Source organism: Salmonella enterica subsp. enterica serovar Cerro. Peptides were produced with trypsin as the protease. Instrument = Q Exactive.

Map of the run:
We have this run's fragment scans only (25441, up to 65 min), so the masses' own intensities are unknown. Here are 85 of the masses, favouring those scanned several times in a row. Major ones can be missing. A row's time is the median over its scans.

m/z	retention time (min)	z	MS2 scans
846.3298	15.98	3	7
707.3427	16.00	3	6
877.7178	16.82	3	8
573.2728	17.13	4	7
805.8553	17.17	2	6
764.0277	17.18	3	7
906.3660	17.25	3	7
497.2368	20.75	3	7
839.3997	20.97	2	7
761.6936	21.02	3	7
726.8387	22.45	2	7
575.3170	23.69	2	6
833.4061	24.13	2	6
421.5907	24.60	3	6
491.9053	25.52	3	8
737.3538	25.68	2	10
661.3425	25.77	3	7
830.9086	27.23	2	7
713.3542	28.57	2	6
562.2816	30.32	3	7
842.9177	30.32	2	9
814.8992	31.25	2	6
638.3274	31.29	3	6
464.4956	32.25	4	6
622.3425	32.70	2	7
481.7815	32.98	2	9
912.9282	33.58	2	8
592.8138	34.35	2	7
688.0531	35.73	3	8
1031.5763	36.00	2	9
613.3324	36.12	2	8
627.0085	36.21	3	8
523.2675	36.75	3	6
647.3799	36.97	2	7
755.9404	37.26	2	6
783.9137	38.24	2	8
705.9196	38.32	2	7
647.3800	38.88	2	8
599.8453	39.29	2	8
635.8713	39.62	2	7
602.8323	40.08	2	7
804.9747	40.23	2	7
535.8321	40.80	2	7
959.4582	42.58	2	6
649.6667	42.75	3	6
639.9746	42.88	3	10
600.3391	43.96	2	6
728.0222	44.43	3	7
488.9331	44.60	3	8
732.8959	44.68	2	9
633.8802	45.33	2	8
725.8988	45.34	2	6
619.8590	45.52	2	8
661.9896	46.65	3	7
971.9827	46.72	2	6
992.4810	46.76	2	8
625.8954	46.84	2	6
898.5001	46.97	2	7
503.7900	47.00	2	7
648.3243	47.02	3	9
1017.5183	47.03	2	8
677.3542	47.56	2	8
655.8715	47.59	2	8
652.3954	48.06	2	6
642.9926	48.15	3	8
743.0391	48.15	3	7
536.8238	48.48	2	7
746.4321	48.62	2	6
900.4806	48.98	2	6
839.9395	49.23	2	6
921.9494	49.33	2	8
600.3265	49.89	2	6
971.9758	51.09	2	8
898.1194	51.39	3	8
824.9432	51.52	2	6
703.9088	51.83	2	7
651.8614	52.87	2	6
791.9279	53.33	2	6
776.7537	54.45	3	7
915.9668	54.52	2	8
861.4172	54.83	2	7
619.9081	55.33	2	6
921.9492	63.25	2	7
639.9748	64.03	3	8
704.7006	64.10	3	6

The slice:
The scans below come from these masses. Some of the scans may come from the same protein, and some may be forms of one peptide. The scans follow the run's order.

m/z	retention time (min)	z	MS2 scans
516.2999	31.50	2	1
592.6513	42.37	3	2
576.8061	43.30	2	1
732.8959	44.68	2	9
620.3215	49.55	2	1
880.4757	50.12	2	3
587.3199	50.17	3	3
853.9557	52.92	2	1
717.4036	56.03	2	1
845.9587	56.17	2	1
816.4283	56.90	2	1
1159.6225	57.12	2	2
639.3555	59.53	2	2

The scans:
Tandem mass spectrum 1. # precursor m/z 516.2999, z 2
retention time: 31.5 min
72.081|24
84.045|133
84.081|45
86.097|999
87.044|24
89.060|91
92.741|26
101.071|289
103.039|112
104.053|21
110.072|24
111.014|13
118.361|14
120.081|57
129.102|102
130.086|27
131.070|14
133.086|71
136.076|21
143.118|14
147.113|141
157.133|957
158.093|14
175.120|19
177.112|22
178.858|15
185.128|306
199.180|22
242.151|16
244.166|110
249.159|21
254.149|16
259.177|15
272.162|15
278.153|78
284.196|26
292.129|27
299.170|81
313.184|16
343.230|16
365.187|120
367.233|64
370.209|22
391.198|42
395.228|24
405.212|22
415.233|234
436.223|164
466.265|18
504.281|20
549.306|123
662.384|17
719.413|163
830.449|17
Identified fragments: y1 +K 147.113 | y2 +M 278.153 | y3 +S 365.187 | y4 +A 436.223 | y5 +I 549.306 | y6 +I 662.384 | y7 +G 719.413 | b2 +AI 185.128 | b3 +Q 313.184 | b4 +G 370.209 | y1-H2O 129.102 | y1-NH3 130.086 | y8-NH3 830.449 | y8-H2O 2+ 415.233 | b5-NH3 466.265 | a2 157.133 | IQ internal 242.151 | IAS-H2O internal 254.149 | IAS internal 272.162 | GII internal 284.196 | IQG internal 299.170 | immonium Q-NH3 84.045 | immonium K-NH3 84.081 | immonium L/I 86.097 | immonium Q 101.071 | immonium M 104.053
ID: AIQGIIASMK, 99%
Protein: Pole-localizer protein TmaR (tmaR, P67605)

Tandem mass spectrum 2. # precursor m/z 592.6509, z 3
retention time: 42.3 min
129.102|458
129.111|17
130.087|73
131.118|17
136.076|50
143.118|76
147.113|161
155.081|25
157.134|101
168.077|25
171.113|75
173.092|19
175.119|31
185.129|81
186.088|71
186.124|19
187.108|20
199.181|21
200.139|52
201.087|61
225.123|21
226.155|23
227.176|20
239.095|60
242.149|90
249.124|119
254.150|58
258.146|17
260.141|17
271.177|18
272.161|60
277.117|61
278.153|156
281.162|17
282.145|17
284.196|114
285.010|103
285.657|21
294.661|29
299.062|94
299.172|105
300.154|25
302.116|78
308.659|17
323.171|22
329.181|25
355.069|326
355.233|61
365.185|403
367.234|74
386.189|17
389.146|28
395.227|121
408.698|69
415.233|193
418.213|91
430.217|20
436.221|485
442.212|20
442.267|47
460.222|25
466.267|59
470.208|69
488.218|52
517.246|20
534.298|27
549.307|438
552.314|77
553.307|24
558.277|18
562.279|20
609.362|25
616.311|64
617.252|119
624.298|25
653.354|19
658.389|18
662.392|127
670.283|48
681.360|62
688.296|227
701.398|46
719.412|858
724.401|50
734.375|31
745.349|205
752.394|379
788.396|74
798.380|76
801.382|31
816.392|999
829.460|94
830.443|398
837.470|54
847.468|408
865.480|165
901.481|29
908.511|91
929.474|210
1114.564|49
Compared with scan 1, the neutral mass is about 744.35 Da heavier. Recurring here: scan 1's y1, y2, y3, y4, y5, y6 and y7. Shifted by that mass: scan 1's b2 to 929.474 (b9 here), b4 to 1114.564 (b11 here).
Identified fragments: y1 +K 147.113 | y2 +M 278.153 | y3 +S 365.185 | y4 +A 436.221 | y5 +I 549.307 | y6 +I 662.392 | y7 +G 719.412 | y8 +Q 847.468 | b2 +KP(ox) 242.149 | b3 +G 299.172 | b4 +M 430.217 | b5 +S 517.246 | b6 +V 616.311 | b6 2+ 308.659 | b7 +E 745.349 | b8 +A 816.392 | b8 2+ 408.698 | b9 +I 929.474 | b11 +QG 1114.564 | y1-H2O 129.102 | y1-NH3 130.087 | y2-H2O 260.141 | y4-H2O 418.213 | y7-H2O 701.398 | y8-H2O 829.460 | y8-NH3 830.443 | y8-H2O 2+ 415.233 | b2-NH3 225.123 | b3-H2O 281.162 | b3-NH3 282.145 | b8-H2O 798.380 | a3 271.177 | a8 788.396 | a9 901.481 | GI-CO internal 143.118 | AI-CO internal 157.134 | GI internal 171.113 | EA-CO internal 173.092 | AI internal 185.129 | QG internal 186.088 | SV internal 187.108 | II-CO internal 199.181 | EA internal 201.087 | II internal 227.176 | IAS-H2O internal 254.150 | IAS internal 272.161 | GII internal 284.196 | VEA internal 300.154 | P(ox)GM internal 302.116 | GIIA internal 355.233 | P(ox)GMS internal 389.146 | P(ox)GMSV internal 488.218
ID: KP(ox)GMSVEAIQGIIASMK, 95%
Protein: Pole-localizer protein TmaR (tmaR, P67605)

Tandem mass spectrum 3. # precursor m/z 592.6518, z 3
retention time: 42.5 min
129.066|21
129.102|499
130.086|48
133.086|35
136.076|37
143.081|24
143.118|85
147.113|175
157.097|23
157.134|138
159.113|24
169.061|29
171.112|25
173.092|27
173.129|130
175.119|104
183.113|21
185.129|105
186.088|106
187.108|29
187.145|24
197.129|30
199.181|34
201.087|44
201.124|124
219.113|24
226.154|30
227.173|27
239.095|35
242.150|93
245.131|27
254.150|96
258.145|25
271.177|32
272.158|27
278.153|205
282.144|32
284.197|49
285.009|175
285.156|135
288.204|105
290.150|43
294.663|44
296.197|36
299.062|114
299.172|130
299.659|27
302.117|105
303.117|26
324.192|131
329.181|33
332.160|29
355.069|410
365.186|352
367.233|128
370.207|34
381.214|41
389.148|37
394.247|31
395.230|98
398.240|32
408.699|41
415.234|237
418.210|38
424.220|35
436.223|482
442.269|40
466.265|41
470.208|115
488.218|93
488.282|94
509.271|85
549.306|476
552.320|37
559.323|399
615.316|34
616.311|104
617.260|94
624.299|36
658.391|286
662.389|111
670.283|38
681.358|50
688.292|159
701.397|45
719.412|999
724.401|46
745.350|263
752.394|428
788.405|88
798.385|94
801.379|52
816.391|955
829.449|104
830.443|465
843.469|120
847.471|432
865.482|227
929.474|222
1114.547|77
The same precursor as scan 2 and at about the same time. Recurring here: scan 2's y1, y2, y3, y4, y5, y6, y7 and y8.
Identified fragments: y1 +K 147.113 | y2 +M 278.153 | y3 +S 365.186 | y4 +A 436.223 | y5 +I 549.306 | y6 +I 662.389 | y7 +G 719.412 | y8 +Q 847.471 | b2 +KP(ox) 242.150 | b3 +G 299.172 | b6 +MSV 616.311 | b7 +E 745.350 | b8 +A 816.391 | b8 2+ 408.699 | b9 +I 929.474 | b11 +QG 1114.547 | y1-H2O 129.102 | y1-NH3 130.086 | y4-H2O 418.210 | y7-H2O 701.397 | y8-NH3 830.443 | y8-H2O 2+ 415.234 | b3-NH3 282.144 | b8-H2O 798.385 | a3 271.177 | GI-CO internal 143.118 | AI-CO internal 157.134 | SV-CO internal 159.113 | GI internal 171.112 | EA-CO internal 173.092 | AI internal 185.129 | QG internal 186.088 | SV internal 187.108 | II-CO internal 199.181 | EA internal 201.087 | II internal 227.173 | IAS-H2O internal 254.150 | IAS internal 272.158 | GII internal 284.197 | P(ox)GM internal 302.117 | AIQG internal 370.207 | P(ox)GMS internal 389.148 | P(ox)GMSV internal 488.218 | P(ox)GMSVE internal 617.260
ID: KP(ox)GMSVEAIQGIIASMK, 65%; else KPGM(ox)SVEAIQGIIASMK, 30%
The peaks do not settle the modification site.
Protein: Pole-localizer protein TmaR (tmaR, P67605)

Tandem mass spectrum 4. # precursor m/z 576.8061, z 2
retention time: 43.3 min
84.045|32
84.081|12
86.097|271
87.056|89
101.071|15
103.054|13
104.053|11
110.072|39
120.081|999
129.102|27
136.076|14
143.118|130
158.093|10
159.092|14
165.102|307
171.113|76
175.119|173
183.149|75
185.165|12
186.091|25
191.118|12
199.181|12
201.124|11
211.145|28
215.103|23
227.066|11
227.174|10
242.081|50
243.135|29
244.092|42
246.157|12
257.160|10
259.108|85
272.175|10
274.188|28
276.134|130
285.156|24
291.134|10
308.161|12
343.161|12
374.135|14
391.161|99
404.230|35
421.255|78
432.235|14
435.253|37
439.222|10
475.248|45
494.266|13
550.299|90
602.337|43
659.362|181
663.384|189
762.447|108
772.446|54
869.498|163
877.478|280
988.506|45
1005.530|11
Identified fragments: y1 +R 175.119 | y2 +V 274.188 | y3 +F 421.255 | y4 +E 550.299 | y5 +L 663.384 | y6 +V 762.447 | y7 +D 877.478 | y8 +Q 1005.530 | b2 +FQ 276.134 | b3 +D 391.161 | y1-NH3 158.093 | y2-NH3 257.160 | y3-NH3 404.230 | y8-NH3 988.506 | y8-H2O 2+ 494.266 | b2-NH3 259.108 | b3-NH3 374.135 | DV internal 215.103 | LE internal 243.135 | QD internal 244.092 | QDV internal 343.161 | immonium E-H2O 84.045 | immonium L/I 86.097 | immonium Q 101.071 | immonium F 120.081
ID: FQDVLEFVR, 99%
Protein: Pole-localizer protein TmaR (tmaR, P67605)

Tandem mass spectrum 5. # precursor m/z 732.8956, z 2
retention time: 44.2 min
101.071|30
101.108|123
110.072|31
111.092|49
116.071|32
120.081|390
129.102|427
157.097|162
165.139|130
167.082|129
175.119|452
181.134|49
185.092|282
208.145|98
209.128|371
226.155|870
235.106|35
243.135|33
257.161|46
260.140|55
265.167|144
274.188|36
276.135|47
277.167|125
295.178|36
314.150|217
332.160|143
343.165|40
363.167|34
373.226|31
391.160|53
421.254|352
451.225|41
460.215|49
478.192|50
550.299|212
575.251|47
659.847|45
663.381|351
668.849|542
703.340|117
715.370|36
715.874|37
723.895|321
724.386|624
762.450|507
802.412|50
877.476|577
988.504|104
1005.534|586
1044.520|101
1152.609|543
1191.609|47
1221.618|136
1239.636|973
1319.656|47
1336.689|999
Compared with scan 4, this peptide measures about 312.18 Da heavier. Recurring here: scan 4's y1, y2, y3, y4, y5, y6, y7 and y8. Shifted by that mass: that scan's b3 to 703.340 (b6 here).
Identified fragments: y1 +R 175.119 | y2 +V 274.188 | y3 +F 421.254 | y4 +E 550.299 | y5 +L 663.381 | y6 +V 762.450 | y7 +D 877.476 | y8 +Q 1005.534 | y9 +F 1152.609 | y10 +S 1239.636 | y11 +P 1336.689 | y11 2+ 668.849 | b2 +KP 226.155 | b6 703.340 | b7 +V 802.412 | b10 +LEF 1191.609 | y2-NH3 257.161 | y8-NH3 988.504 | y10-H2O 1221.618 | y11-NH3 1319.656 | y11-H2O 2+ 659.847 | b2-H2O 208.145 | b2-NH3 209.128 | b3-H2O 295.178 | b6-H2O 2+ 343.165 | a1 101.108 | precursor-H2O 2+ 723.895 | precursor-NH3 2+ 724.386 | PS-CO internal 157.097 | PS-H2O internal 167.082 | PS internal 185.092 | SF internal 235.106 | LE internal 243.135 | FQ internal 276.135 | PSF-H2O internal 314.150 | PSF internal 332.160 | SFQ internal 363.167 | FQD internal 391.160 | PSFQ internal 460.215 | SFQD internal 478.192 | immonium Q 101.071 | immonium F 120.081
ID: KPSFQDVLEFVR, 99%
Protein: Pole-localizer protein TmaR (tmaR, P67605)

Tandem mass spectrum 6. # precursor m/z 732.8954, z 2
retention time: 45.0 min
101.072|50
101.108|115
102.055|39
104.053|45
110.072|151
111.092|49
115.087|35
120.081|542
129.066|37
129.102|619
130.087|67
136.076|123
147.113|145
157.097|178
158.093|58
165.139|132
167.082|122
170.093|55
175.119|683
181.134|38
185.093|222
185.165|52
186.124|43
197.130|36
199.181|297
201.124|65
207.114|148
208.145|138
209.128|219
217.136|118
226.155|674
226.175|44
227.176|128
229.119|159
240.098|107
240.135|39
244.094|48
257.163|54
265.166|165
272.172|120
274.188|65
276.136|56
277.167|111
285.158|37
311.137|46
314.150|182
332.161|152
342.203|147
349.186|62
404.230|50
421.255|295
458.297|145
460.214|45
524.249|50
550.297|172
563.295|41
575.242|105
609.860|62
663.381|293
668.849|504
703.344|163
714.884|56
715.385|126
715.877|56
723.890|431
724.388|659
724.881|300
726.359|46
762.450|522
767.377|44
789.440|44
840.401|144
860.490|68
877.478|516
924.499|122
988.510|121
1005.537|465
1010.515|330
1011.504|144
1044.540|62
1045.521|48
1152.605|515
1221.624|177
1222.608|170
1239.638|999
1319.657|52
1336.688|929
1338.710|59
The same precursor as scan 5. The peaks in common include scan 5's y5, y6, y7, y8, y9, y10, y11 and y11 2+.
Identified fragments: y1 +R 175.119 | y2 +V 274.188 | y3 +F 421.255 | y4 +E 550.297 | y5 +L 663.381 | y6 +V 762.450 | y7 +D 877.478 | y8 +Q 1005.537 | y9 +F 1152.605 | y10 +S 1239.638 | y11 +P 1336.688 | y11 2+ 668.849 | b2 +KP 226.155 | b6 703.344 | b9 +VLE 1044.540 | y1-NH3 158.093 | y2-NH3 257.163 | y3-NH3 404.230 | y8-NH3 988.510 | y10-H2O 1221.624 | y10-NH3 1222.608 | y11-NH3 1319.657 | b2-H2O 208.145 | b2-NH3 209.128 | a1 101.108 | precursor-H2O 2+ 723.890 | precursor-NH3 2+ 724.388 | PS-CO internal 157.097 | PS-H2O internal 167.082 | PS internal 185.093 | QD internal 244.094 | FQ internal 276.136 | PSF-H2O internal 314.150 | PSF internal 332.161 | VLE internal 342.203 | immonium Q 101.072 | immonium E 102.055 | immonium F 120.081
ID: KPSFQDVLEFVR, 99%
Protein: Pole-localizer protein TmaR (tmaR, P67605)

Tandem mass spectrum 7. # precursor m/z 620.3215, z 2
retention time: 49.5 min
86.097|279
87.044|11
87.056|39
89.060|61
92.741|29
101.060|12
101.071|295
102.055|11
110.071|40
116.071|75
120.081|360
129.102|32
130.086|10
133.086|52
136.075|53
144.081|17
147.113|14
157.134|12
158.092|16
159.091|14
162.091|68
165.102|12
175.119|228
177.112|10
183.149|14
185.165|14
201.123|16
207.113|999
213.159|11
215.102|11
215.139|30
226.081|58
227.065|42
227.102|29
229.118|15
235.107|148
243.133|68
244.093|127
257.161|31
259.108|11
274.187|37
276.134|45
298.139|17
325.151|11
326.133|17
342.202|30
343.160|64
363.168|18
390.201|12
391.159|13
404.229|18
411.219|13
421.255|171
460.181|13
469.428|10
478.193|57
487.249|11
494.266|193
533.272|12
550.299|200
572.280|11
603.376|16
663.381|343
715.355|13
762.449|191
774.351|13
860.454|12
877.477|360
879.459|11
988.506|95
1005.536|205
Against scan 4, the neutral mass is about 87.03 Da heavier. The peaks in common include that scan's y1, y2, y3, y4, y5, y6, y7 and y8. Shifted by that mass: that scan's b2 to 363.168 (b3 here), b3 to 478.193 (b4 here).
Identified fragments: y1 +R 175.119 | y2 +V 274.187 | y3 +F 421.255 | y4 +E 550.299 | y5 +L 663.381 | y6 +V 762.449 | y7 +D 877.477 | y8 +Q 1005.536 | b2 +SF 235.107 | b3 +Q 363.168 | b4 +D 478.193 | y1-NH3 158.092 | y2-NH3 257.161 | y3-NH3 404.229 | y4-NH3 533.272 | y7-NH3 860.454 | y8-NH3 988.506 | y8-H2O 2+ 494.266 | b4-H2O 460.181 | a2 207.113 | VL-CO internal 185.165 | VL internal 213.159 | DV internal 215.102 | LE-CO internal 215.139 | LE internal 243.133 | QD internal 244.093 | FQ internal 276.134 | VLE internal 342.202 | QDV internal 343.160 | LEF internal 390.201 | FQD internal 391.159 | immonium L/I 86.097 | immonium Q 101.071 | immonium E 102.055 | immonium F 120.081
ID: SFQDVLEFVR, 99%
Protein: Pole-localizer protein TmaR (tmaR, P67605)

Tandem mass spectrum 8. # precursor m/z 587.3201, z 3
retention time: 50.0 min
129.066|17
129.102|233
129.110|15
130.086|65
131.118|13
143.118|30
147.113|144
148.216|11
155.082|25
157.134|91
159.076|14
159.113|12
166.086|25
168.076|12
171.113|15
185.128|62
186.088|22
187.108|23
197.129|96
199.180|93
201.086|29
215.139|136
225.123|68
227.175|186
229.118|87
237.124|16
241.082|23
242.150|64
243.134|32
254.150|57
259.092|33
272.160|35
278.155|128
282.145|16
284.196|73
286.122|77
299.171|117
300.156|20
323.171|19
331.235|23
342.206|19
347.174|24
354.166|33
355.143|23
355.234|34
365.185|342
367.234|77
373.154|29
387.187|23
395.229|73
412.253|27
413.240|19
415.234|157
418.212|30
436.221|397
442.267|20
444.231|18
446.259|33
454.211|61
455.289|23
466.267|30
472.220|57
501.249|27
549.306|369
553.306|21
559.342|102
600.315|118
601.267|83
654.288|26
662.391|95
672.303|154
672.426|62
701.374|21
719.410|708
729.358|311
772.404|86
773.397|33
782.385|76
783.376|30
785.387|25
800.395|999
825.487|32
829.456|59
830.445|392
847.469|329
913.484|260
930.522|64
Relative to scan 2, this peptide measures about 15.99 Da lighter. The peaks in common include that scan's y1, y2, y3, y4, y5, y6, y7 and y8. Shifted by that mass: that scan's b5 to 501.249, b6 to 600.315, b7 to 729.358, b8 to 800.395, b9 to 913.484.
Identified fragments: y1 +K 147.113 | y2 +M 278.155 | y3 +S 365.185 | y4 +A 436.221 | y5 +I 549.306 | y6 +I 662.391 | y7 +G 719.410 | y8 +Q 847.469 | b5 501.249 | b6 +V 600.315 | b7 +E 729.358 | b8 +A 800.395 | b9 +I 913.484 | y1-H2O 129.102 | y1-NH3 130.086 | y3-H2O 347.174 | y4-H2O 418.212 | y8-H2O 829.456 | y8-NH3 830.445 | y8-H2O 2+ 415.234 | b8-H2O 782.385 | b8-NH3 783.376 | a8 772.404 | GI-CO internal 143.118 | PG internal 155.082 | AI-CO internal 157.134 | AS internal 159.076 | SV-CO internal 159.113 | GI internal 171.113 | AI internal 185.128 | QG internal 186.088 | SV internal 187.108 | II-CO internal 199.180 | EA internal 201.086 | II internal 227.175 | VE internal 229.118 | IQ internal 242.150 | IAS-H2O internal 254.150 | IAS internal 272.160 | VEA-H2O internal 282.145 | GII internal 284.196 | PGM internal 286.122 | IQG internal 299.171 | VEA internal 300.156 | GIIA internal 355.234 | PGMS internal 373.154 | SVEA internal 387.187 | IQGI internal 412.253 | VEAI internal 413.240 | PGMSV internal 472.220 | PGMSVE internal 601.267
ID: KPGMSVEAIQGIIASMK, 99%
Protein: Pole-localizer protein TmaR (tmaR, P67605)

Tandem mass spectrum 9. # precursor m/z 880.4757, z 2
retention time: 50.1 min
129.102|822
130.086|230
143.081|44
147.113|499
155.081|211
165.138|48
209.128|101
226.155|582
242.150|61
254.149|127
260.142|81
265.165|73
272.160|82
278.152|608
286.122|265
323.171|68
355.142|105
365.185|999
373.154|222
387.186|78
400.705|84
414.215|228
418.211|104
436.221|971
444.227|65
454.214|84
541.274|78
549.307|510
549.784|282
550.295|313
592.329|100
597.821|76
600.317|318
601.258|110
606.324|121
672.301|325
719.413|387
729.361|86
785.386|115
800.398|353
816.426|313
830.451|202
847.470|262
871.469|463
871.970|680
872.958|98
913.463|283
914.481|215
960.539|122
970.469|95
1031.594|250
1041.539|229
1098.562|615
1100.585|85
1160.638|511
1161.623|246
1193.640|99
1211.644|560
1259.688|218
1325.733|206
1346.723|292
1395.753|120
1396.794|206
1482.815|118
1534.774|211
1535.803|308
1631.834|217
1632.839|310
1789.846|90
The same neutral mass as scan 8, at another charge and at about the same time. Shared peaks include scan 8's b8, y1, y2, y3, y4, y5, y7 and y8.
Identified fragments: y1 +K 147.113 | y2 +M 278.152 | y3 +S 365.185 | y4 +A 436.221 | y5 +I 549.307 | y7 +GI 719.413 | y8 +Q 847.470 | y10 +AI 1031.594 | y11 +E 1160.638 | y12 +V 1259.688 | y13 +S 1346.723 | y16 +PGM 1631.834 | y16 2+ 816.426 | b2 +KP 226.155 | b4 +GM 414.215 | b6 +SV 600.317 | b7 +E 729.361 | b8 +A 800.398 | b8 2+ 400.705 | b10 +IQ 1041.539 | b11 +G 1098.562 | b11 2+ 549.784 | b12 +I 1211.644 | b12 2+ 606.324 | b14 +IA 1395.753 | b15 +S 1482.815 | y1-H2O 129.102 | y1-NH3 130.086 | y2-H2O 260.142 | y4-H2O 418.211 | y8-NH3 830.451 | b2-NH3 209.128 | b3-H2O 265.165 | b11-NH3 2+ 541.274 | b12-H2O 1193.640 | precursor-H2O 2+ 871.469 | precursor-NH3 2+ 871.970 | PG internal 155.081 | IQ internal 242.150 | IAS-H2O internal 254.149 | IAS internal 272.160 | PGM internal 286.122 | PGMS internal 373.154 | SVEA internal 387.186 | y16 isotope 1632.839
ID: KPGMSVEAIQGIIASMK, 99%
Protein: Pole-localizer protein TmaR (tmaR, P67605)

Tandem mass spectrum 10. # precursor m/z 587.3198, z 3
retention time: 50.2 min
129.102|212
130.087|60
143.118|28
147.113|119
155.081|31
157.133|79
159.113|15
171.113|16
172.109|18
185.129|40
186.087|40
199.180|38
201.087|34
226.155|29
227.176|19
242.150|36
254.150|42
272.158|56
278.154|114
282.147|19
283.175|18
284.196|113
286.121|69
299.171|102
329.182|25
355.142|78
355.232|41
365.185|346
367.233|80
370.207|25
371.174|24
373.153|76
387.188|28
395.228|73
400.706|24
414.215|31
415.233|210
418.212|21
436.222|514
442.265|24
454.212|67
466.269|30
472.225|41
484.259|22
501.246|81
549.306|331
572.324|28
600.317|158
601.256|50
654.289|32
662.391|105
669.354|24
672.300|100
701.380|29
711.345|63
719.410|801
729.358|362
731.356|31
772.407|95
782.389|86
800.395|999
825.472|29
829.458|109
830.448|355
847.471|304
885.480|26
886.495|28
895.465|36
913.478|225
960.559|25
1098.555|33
The same neutral mass as scan 9, at another charge and at about the same time. Recurring here: scan 9's b11, y1, y2, y3, y4, y5, y7 and y8.
Identified fragments: y1 +K 147.113 | y2 +M 278.154 | y3 +S 365.185 | y4 +A 436.222 | y5 +I 549.306 | y6 +I 662.391 | y7 +G 719.410 | y8 +Q 847.471 | y9 +I 960.559 | b2 +KP 226.155 | b3 +G 283.175 | b4 +M 414.215 | b5 +S 501.246 | b6 +V 600.317 | b7 +E 729.358 | b8 +A 800.395 | b8 2+ 400.706 | b9 +I 913.478 | b11 +QG 1098.555 | y1-H2O 129.102 | y1-NH3 130.087 | y4-H2O 418.212 | y8-H2O 829.458 | y8-NH3 830.448 | y8-H2O 2+ 415.233 | b7-H2O 711.345 | b8-H2O 782.389 | b9-H2O 895.465 | a6 572.324 | a9 885.480 | GI-CO internal 143.118 | PG internal 155.081 | AI-CO internal 157.133 | GI internal 171.113 | AI internal 185.129 | QG internal 186.087 | II-CO internal 199.180 | EA internal 201.087 | II internal 227.176 | IQ internal 242.150 | IAS-H2O internal 254.150 | IAS internal 272.158 | GII internal 284.196 | PGM internal 286.121 | IQG internal 299.171 | GIIA internal 355.232 | AIQG internal 370.207 | PGMS internal 373.153 | SVEA internal 387.188 | PGMSV internal 472.225
ID: KPGMSVEAIQGIIASMK, 99%
Protein: Pole-localizer protein TmaR (tmaR, P67605)

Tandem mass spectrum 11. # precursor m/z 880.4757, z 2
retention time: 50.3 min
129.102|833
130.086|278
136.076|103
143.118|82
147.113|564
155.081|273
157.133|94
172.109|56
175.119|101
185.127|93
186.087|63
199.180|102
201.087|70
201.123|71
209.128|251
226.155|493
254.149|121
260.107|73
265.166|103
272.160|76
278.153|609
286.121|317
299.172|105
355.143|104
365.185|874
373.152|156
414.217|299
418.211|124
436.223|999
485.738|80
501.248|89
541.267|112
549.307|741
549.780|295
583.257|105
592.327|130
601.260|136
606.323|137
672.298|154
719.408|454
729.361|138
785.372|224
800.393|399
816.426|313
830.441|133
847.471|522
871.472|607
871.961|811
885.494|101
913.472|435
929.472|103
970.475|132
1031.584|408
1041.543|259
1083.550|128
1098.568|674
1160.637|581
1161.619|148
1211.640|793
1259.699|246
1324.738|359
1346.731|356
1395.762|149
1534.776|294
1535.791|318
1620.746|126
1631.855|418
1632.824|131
The same precursor as scan 9 and at about the same time. Shared peaks include scan 9's y7, y8, y10, y11, y12, y13, y16 and y16 2+.
Identified fragments: y1 +K 147.113 | y2 +M 278.153 | y3 +S 365.185 | y4 +A 436.223 | y5 +I 549.307 | y7 +GI 719.408 | y8 +Q 847.471 | y10 +AI 1031.584 | y11 +E 1160.637 | y12 +V 1259.699 | y13 +S 1346.731 | y15 +GM 1534.776 | y16 +P 1631.855 | y16 2+ 816.426 | b2 +KP 226.155 | b4 +GM 414.217 | b5 +S 501.248 | b7 +VE 729.361 | b8 +A 800.393 | b9 +I 913.472 | b10 +Q 1041.543 | b11 +G 1098.568 | b11 2+ 549.780 | b12 +I 1211.640 | b12 2+ 606.323 | b13 +I 1324.738 | b14 +A 1395.762 | y1-H2O 129.102 | y1-NH3 130.086 | y4-H2O 418.211 | y8-NH3 830.441 | b2-NH3 209.128 | b3-H2O 265.166 | b11-NH3 2+ 541.267 | precursor-H2O 2+ 871.472 | precursor-NH3 2+ 871.961 | PG internal 155.081 | AI-CO internal 157.133 | AI internal 185.127 | QG internal 186.087 | EA internal 201.087 | IAS-H2O internal 254.149 | IAS internal 272.160 | PGM internal 286.121 | IQG internal 299.172 | PGMS internal 373.152 | PGMSVE internal 601.260 | y15 isotope 1535.791
ID: KPGMSVEAIQGIIASMK, 99%
Protein: Pole-localizer protein TmaR (tmaR, P67605)

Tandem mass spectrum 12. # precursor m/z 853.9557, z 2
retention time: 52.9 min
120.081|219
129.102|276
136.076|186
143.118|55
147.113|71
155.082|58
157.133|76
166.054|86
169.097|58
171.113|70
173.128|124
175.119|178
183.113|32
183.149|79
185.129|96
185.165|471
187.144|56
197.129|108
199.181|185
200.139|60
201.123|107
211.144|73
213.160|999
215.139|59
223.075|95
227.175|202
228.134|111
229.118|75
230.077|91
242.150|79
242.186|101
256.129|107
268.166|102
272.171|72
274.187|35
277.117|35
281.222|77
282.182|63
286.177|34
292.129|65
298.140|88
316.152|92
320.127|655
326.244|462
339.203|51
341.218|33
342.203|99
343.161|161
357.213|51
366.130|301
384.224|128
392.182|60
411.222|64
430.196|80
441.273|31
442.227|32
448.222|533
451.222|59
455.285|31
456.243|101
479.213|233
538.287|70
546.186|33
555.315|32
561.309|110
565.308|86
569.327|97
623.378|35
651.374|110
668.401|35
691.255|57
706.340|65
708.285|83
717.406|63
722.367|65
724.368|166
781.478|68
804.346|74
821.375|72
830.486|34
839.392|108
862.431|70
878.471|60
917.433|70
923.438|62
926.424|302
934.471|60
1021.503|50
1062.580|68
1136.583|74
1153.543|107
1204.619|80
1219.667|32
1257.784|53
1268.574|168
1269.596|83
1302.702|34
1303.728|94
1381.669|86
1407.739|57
Identified fragments: y1 +M(ox) 166.054 | y2 +G 223.075 | y3 +P 320.127 | y4 +K 448.222 | y5 +I 561.309 | y6 +Y 724.368 | y7 +D 839.392 | y8 +S 926.424 | y10 +NL 1153.543 | y11 +D 1268.574 | y12 +L 1381.669 | b2 +VL 213.160 | b3 +L 326.244 | b6 +LDN 668.401 | b7 +L 781.478 | y3-CH4SO 256.129 | y4-CH4SO 384.224 | y7-H2O 821.375 | y8-CH4SO 862.431 | y9-H2O 1021.503 | b6-NH3 651.374 | a2 185.165 | PG internal 155.082 | LS-CO internal 173.128 | LS-H2O internal 183.113 | LL-CO internal 199.181 | NL-CO internal 200.139 | LS internal 201.123 | LL internal 227.175 | NL internal 228.134 | LD internal 229.118 | DN internal 230.077 | IK internal 242.186 | LSD-H2O internal 298.140 | LSD internal 316.152 | LLD internal 342.203 | LDN internal 343.161 | SDY internal 366.130 | DYI internal 392.182 | DNLS internal 430.196 | LLLD internal 455.285 | LLDN internal 456.243 | LSDY internal 479.213 | immonium Y 136.076
ID: VLLLDNLSDYIKPGM(ox), 99%
Protein: Pole-localizer protein TmaR (tmaR, P67605)

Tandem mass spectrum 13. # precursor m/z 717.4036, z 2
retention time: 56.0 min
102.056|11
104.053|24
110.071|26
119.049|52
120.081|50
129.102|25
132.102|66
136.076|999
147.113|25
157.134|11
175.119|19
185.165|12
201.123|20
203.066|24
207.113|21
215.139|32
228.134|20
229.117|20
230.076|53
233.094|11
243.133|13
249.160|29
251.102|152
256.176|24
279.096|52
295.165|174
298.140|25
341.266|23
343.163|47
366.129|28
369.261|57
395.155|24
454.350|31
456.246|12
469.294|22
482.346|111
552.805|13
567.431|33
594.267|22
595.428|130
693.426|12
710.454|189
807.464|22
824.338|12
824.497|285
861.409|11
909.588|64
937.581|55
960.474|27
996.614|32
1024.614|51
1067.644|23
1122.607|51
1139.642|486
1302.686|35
Identified fragments: y1 +I 132.102 | y2 +Y 295.165 | b2 +RV 256.176 | b3 +L 369.261 | b4 +L 482.346 | b5 +L 595.428 | b6 +D 710.454 | b7 +N 824.497 | b8 +L 937.581 | b8 2+ 469.294 | b9 +S 1024.614 | b10 +D 1139.642 | b6-NH3 693.426 | b7-NH3 807.464 | b10-NH3 1122.607 | a3 341.266 | a4 454.350 | a5 567.431 | a8 909.588 | a9 996.614 | LS internal 201.123 | SD internal 203.066 | NL internal 228.134 | LD internal 229.117 | DN internal 230.076 | DY-CO internal 251.102 | DY internal 279.096 | LDN internal 343.163 | SDY internal 366.129 | LLDN internal 456.246 | immonium Y 136.076
ID: RVLLLDNLSDYI, 99%
Protein: Pole-localizer protein TmaR (tmaR, P67605)

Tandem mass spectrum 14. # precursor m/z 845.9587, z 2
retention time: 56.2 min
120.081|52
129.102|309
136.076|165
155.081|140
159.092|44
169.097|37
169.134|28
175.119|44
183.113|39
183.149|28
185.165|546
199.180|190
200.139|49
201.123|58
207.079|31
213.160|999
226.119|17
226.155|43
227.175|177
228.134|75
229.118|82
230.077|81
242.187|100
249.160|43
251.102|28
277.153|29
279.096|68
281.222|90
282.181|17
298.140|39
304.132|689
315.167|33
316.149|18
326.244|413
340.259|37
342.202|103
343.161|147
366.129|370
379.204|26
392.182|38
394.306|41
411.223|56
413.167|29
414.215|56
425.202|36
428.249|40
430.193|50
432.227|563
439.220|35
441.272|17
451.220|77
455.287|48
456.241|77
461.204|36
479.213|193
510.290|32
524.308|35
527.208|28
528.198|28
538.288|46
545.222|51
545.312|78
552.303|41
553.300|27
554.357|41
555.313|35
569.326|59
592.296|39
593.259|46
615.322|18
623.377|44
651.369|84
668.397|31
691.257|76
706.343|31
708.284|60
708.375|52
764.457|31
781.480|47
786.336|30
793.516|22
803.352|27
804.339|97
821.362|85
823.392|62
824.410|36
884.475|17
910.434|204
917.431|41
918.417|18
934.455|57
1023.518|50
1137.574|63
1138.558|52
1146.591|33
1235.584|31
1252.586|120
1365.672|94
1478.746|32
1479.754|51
Relative to scan 12, the neutral mass is about 15.99 Da lighter. Shared peaks include that scan's b2, b3, b6 and b7. Shifted by that mass: that scan's y2 to 207.079, y3 to 304.132, y4 to 432.227, y5 to 545.312, y6 to 708.375.
Identified fragments: y2 +GM 207.079 | y3 +P 304.132 | y4 +K 432.227 | y5 +I 545.312 | y6 +Y 708.375 | y8 +SD 910.434 | y9 +L 1023.518 | y11 +DN 1252.586 | y12 +L 1365.672 | y13 +L 1478.746 | b2 +VL 213.160 | b3 +L 326.244 | b5 +LD 554.357 | b6 +N 668.397 | b7 +L 781.480 | y4-H2O 414.215 | b6-NH3 651.369 | b7-NH3 764.457 | a2 185.165 | PG internal 155.081 | LS-H2O internal 183.113 | LL-CO internal 199.180 | NL-CO internal 200.139 | LS internal 201.123 | KP internal 226.155 | LL internal 227.175 | NL internal 228.134 | LD internal 229.118 | DN internal 230.077 | IK internal 242.187 | YI-CO internal 249.160 | DY-CO internal 251.102 | YI internal 277.153 | DY internal 279.096 | LSD-H2O internal 298.140 | NLS internal 315.167 | LSD internal 316.149 | LLL internal 340.259 | LLD internal 342.202 | LDN internal 343.161 | SDY internal 366.129 | DYI internal 392.182 | DNLS internal 430.193 | LLLD internal 455.287 | LSDY internal 479.213 | immonium Y 136.076 | y13 isotope 1479.754
ID: VLLLDNLSDYIKPGM, 99%
Protein: Pole-localizer protein TmaR (tmaR, P67605)

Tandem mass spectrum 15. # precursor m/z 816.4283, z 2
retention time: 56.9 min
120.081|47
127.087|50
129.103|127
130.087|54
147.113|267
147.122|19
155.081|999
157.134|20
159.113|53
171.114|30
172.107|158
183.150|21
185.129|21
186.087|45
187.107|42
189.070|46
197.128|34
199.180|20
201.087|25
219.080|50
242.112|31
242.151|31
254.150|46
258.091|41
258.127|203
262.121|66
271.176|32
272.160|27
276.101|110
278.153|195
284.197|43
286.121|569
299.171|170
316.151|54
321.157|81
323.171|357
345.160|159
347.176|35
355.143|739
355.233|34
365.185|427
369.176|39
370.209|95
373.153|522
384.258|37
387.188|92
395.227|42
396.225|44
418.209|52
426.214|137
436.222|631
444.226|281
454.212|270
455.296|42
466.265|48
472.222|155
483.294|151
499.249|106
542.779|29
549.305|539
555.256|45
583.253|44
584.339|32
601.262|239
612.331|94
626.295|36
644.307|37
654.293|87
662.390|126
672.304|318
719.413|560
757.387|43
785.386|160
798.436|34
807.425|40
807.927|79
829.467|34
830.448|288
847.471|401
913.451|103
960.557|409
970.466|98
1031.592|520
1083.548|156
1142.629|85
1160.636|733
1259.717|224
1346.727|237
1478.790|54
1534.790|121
Against scan 9, the neutral mass is about 128.09 Da lighter. Recurring here: that scan's y3, y4, y5, y7, y8, y10, y11 and y13. Shifted by that mass: scan 9's b4 to 286.121 (b3 here), b6 to 472.222 (b5 here), b7 to 601.262 (b6 here), b8 to 672.304 (b7 here), b10 to 913.451 (b9 here).
Identified fragments: y1 +K 147.113 | y2 +M 278.153 | y3 +S 365.185 | y4 +A 436.222 | y5 +I 549.305 | y6 +I 662.390 | y7 +G 719.413 | y8 +Q 847.471 | y9 +I 960.557 | y10 +A 1031.592 | y11 +E 1160.636 | y13 +SV 1346.727 | y15 +GM 1534.790 | b2 +PG 155.081 | b3 +M 286.121 | b4 +S 373.153 | b5 +V 472.222 | b6 +E 601.262 | b7 +A 672.304 | b8 +I 785.386 | b9 +Q 913.451 | b10 +G 970.466 | b11 +I 1083.548 | y1-H2O 129.103 | y1-NH3 130.087 | y3-H2O 347.176 | y4-H2O 418.209 | y8-H2O 829.467 | y8-NH3 830.448 | y11-H2O 1142.629 | b4-H2O 355.143 | b5-H2O 454.212 | b6-H2O 583.253 | b7-H2O 654.293 | a2 127.087 | a3 258.127 | a4 345.160 | a5 444.226 | a7 644.307 | a8 757.387 | precursor-H2O 2+ 807.425 | AI-CO internal 157.134 | SV-CO internal 159.113 | GI internal 171.114 | AI internal 185.129 | QG internal 186.087 | SV internal 187.107 | GM internal 189.070 | EA internal 201.087 | MS internal 219.080 | IQ internal 242.151 | IAS-H2O internal 254.150 | GMS-H2O internal 258.091 | IAS internal 272.160 | GMS internal 276.101 | GII internal 284.197 | IQG internal 299.171 | SVE internal 316.151 | GIIA internal 355.233 | AIQG internal 370.209 | SVEA internal 387.188
ID: PGMSVEAIQGIIASMK, 99%
Protein: Pole-localizer protein TmaR (tmaR, P67605)

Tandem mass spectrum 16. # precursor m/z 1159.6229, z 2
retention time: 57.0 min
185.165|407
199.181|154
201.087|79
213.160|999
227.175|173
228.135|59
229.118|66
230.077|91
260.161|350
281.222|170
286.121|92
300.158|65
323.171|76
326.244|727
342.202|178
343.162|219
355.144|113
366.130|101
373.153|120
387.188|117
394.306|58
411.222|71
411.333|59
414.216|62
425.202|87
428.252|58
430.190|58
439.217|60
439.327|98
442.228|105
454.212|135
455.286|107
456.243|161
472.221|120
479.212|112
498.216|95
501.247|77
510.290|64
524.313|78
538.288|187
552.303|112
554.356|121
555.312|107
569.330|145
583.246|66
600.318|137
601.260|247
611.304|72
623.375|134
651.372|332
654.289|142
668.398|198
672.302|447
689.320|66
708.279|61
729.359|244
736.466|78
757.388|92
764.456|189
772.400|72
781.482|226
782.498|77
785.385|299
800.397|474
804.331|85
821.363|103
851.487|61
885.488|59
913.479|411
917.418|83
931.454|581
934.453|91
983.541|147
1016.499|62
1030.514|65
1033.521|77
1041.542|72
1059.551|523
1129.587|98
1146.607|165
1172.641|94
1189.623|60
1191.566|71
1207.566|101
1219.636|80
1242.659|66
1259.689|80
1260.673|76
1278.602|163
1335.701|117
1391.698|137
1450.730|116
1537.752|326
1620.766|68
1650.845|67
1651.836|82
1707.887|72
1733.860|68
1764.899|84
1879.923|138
Against scan 14, this peptide measures about 627.33 Da heavier. Shared peaks include scan 14's b2, b3, b5, b6 and b7. Shifted by that mass: that scan's y3 to 931.454 (y9 here), y4 to 1059.551 (y10 here), y5 to 1172.641 (y11 here), y6 to 1335.701 (y12 here), y8 to 1537.752 (y14 here).
Identified fragments: y2 +IQ 260.161 | y9 931.454 | y10 +K 1059.551 | y11 +I 1172.641 | y12 +Y 1335.701 | y13 +D 1450.730 | y14 +S 1537.752 | y15 +L 1650.845 | y16 +N 1764.899 | y17 +D 1879.923 | b2 +VL 213.160 | b3 +L 326.244 | b4 +L 439.327 | b5 +D 554.356 | b6 +N 668.398 | b7 +L 781.482 | b9 +SD 983.541 | b10 +Y 1146.607 | b11 +I 1259.689 | y4-H2O 442.228 | y10-H2O 1041.542 | b6-NH3 651.372 | b7-NH3 764.456 | b8-NH3 851.487 | b10-NH3 1129.587 | b11-NH3 1242.659 | a2 185.165 | a4 411.333 | LL-CO internal 199.181 | EA internal 201.087 | LL internal 227.175 | NL internal 228.135 | LD internal 229.118 | DN internal 230.077 | PGM internal 286.121 | LLD internal 342.202 | LDN internal 343.162 | SDY internal 366.130 | PGMS internal 373.153 | SVEA internal 387.188 | KPGM internal 414.216 | LLLD internal 455.286 | LLDN internal 456.243 | PGMSV internal 472.221 | LSDY internal 479.212 | y15 isotope 1651.836
ID: VLLLDNLSDYIKPGMSVEAIQ, 99%
Protein: Pole-localizer protein TmaR (tmaR, P67605)

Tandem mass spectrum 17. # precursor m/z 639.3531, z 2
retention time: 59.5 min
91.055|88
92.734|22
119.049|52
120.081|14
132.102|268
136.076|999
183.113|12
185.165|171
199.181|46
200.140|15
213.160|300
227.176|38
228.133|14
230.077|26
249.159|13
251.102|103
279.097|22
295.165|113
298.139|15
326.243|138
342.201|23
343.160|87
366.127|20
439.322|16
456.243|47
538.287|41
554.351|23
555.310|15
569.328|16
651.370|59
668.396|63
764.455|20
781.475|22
Against scan 13, this peptide measures about 156.10 Da lighter. Shared peaks include that scan's y1 and y2. Moved by the same mass: scan 13's b3 to 213.160 (b2 here), b4 to 326.243 (b3 here), b5 to 439.322 (b4 here), b6 to 554.351 (b5 here), b7 to 668.396 (b6 here).
Identified fragments: y1 +I 132.102 | y2 +Y 295.165 | b2 +VL 213.160 | b3 +L 326.243 | b4 +L 439.322 | b5 +D 554.351 | b6 +N 668.396 | b7 +L 781.475 | b6-NH3 651.370 | b7-NH3 764.455 | a2 185.165 | LL-CO internal 199.181 | NL-CO internal 200.140 | LL internal 227.176 | NL internal 228.133 | DN internal 230.077 | DY-CO internal 251.102 | DY internal 279.097 | LLD internal 342.201 | LDN internal 343.160 | SDY internal 366.127 | LLDN internal 456.243 | immonium Y 136.076
ID: VLLLDNLSDYI, 99%
Protein: Pole-localizer protein TmaR (tmaR, P67605)

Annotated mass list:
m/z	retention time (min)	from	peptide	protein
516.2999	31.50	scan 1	AIQGIIASMK	tmaR
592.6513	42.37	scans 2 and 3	KP(ox)GMSVEAIQGIIASMK	tmaR
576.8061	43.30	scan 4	FQDVLEFVR	tmaR
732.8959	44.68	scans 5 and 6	KPSFQDVLEFVR	tmaR
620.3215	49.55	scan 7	SFQDVLEFVR	tmaR
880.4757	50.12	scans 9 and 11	KPGMSVEAIQGIIASMK	tmaR
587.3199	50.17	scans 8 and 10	KPGMSVEAIQGIIASMK	tmaR
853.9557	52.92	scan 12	VLLLDNLSDYIKPGM(ox)	tmaR
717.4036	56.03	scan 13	RVLLLDNLSDYI	tmaR
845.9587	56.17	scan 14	VLLLDNLSDYIKPGM	tmaR
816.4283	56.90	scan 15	PGMSVEAIQGIIASMK	tmaR
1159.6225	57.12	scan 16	VLLLDNLSDYIKPGMSVEAIQ	tmaR
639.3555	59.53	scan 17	VLLLDNLSDYI	tmaR

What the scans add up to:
- Scans 1, 2, 3, 4, 5, 6, 7, 8, 9, 10, 11, 12, 13, 14, 15, 16 and 17: 10 peptides of Pole-localizer protein TmaR (tmaR, P67605). These scans cover residues 5-16 and 41-69 of its 111 residues.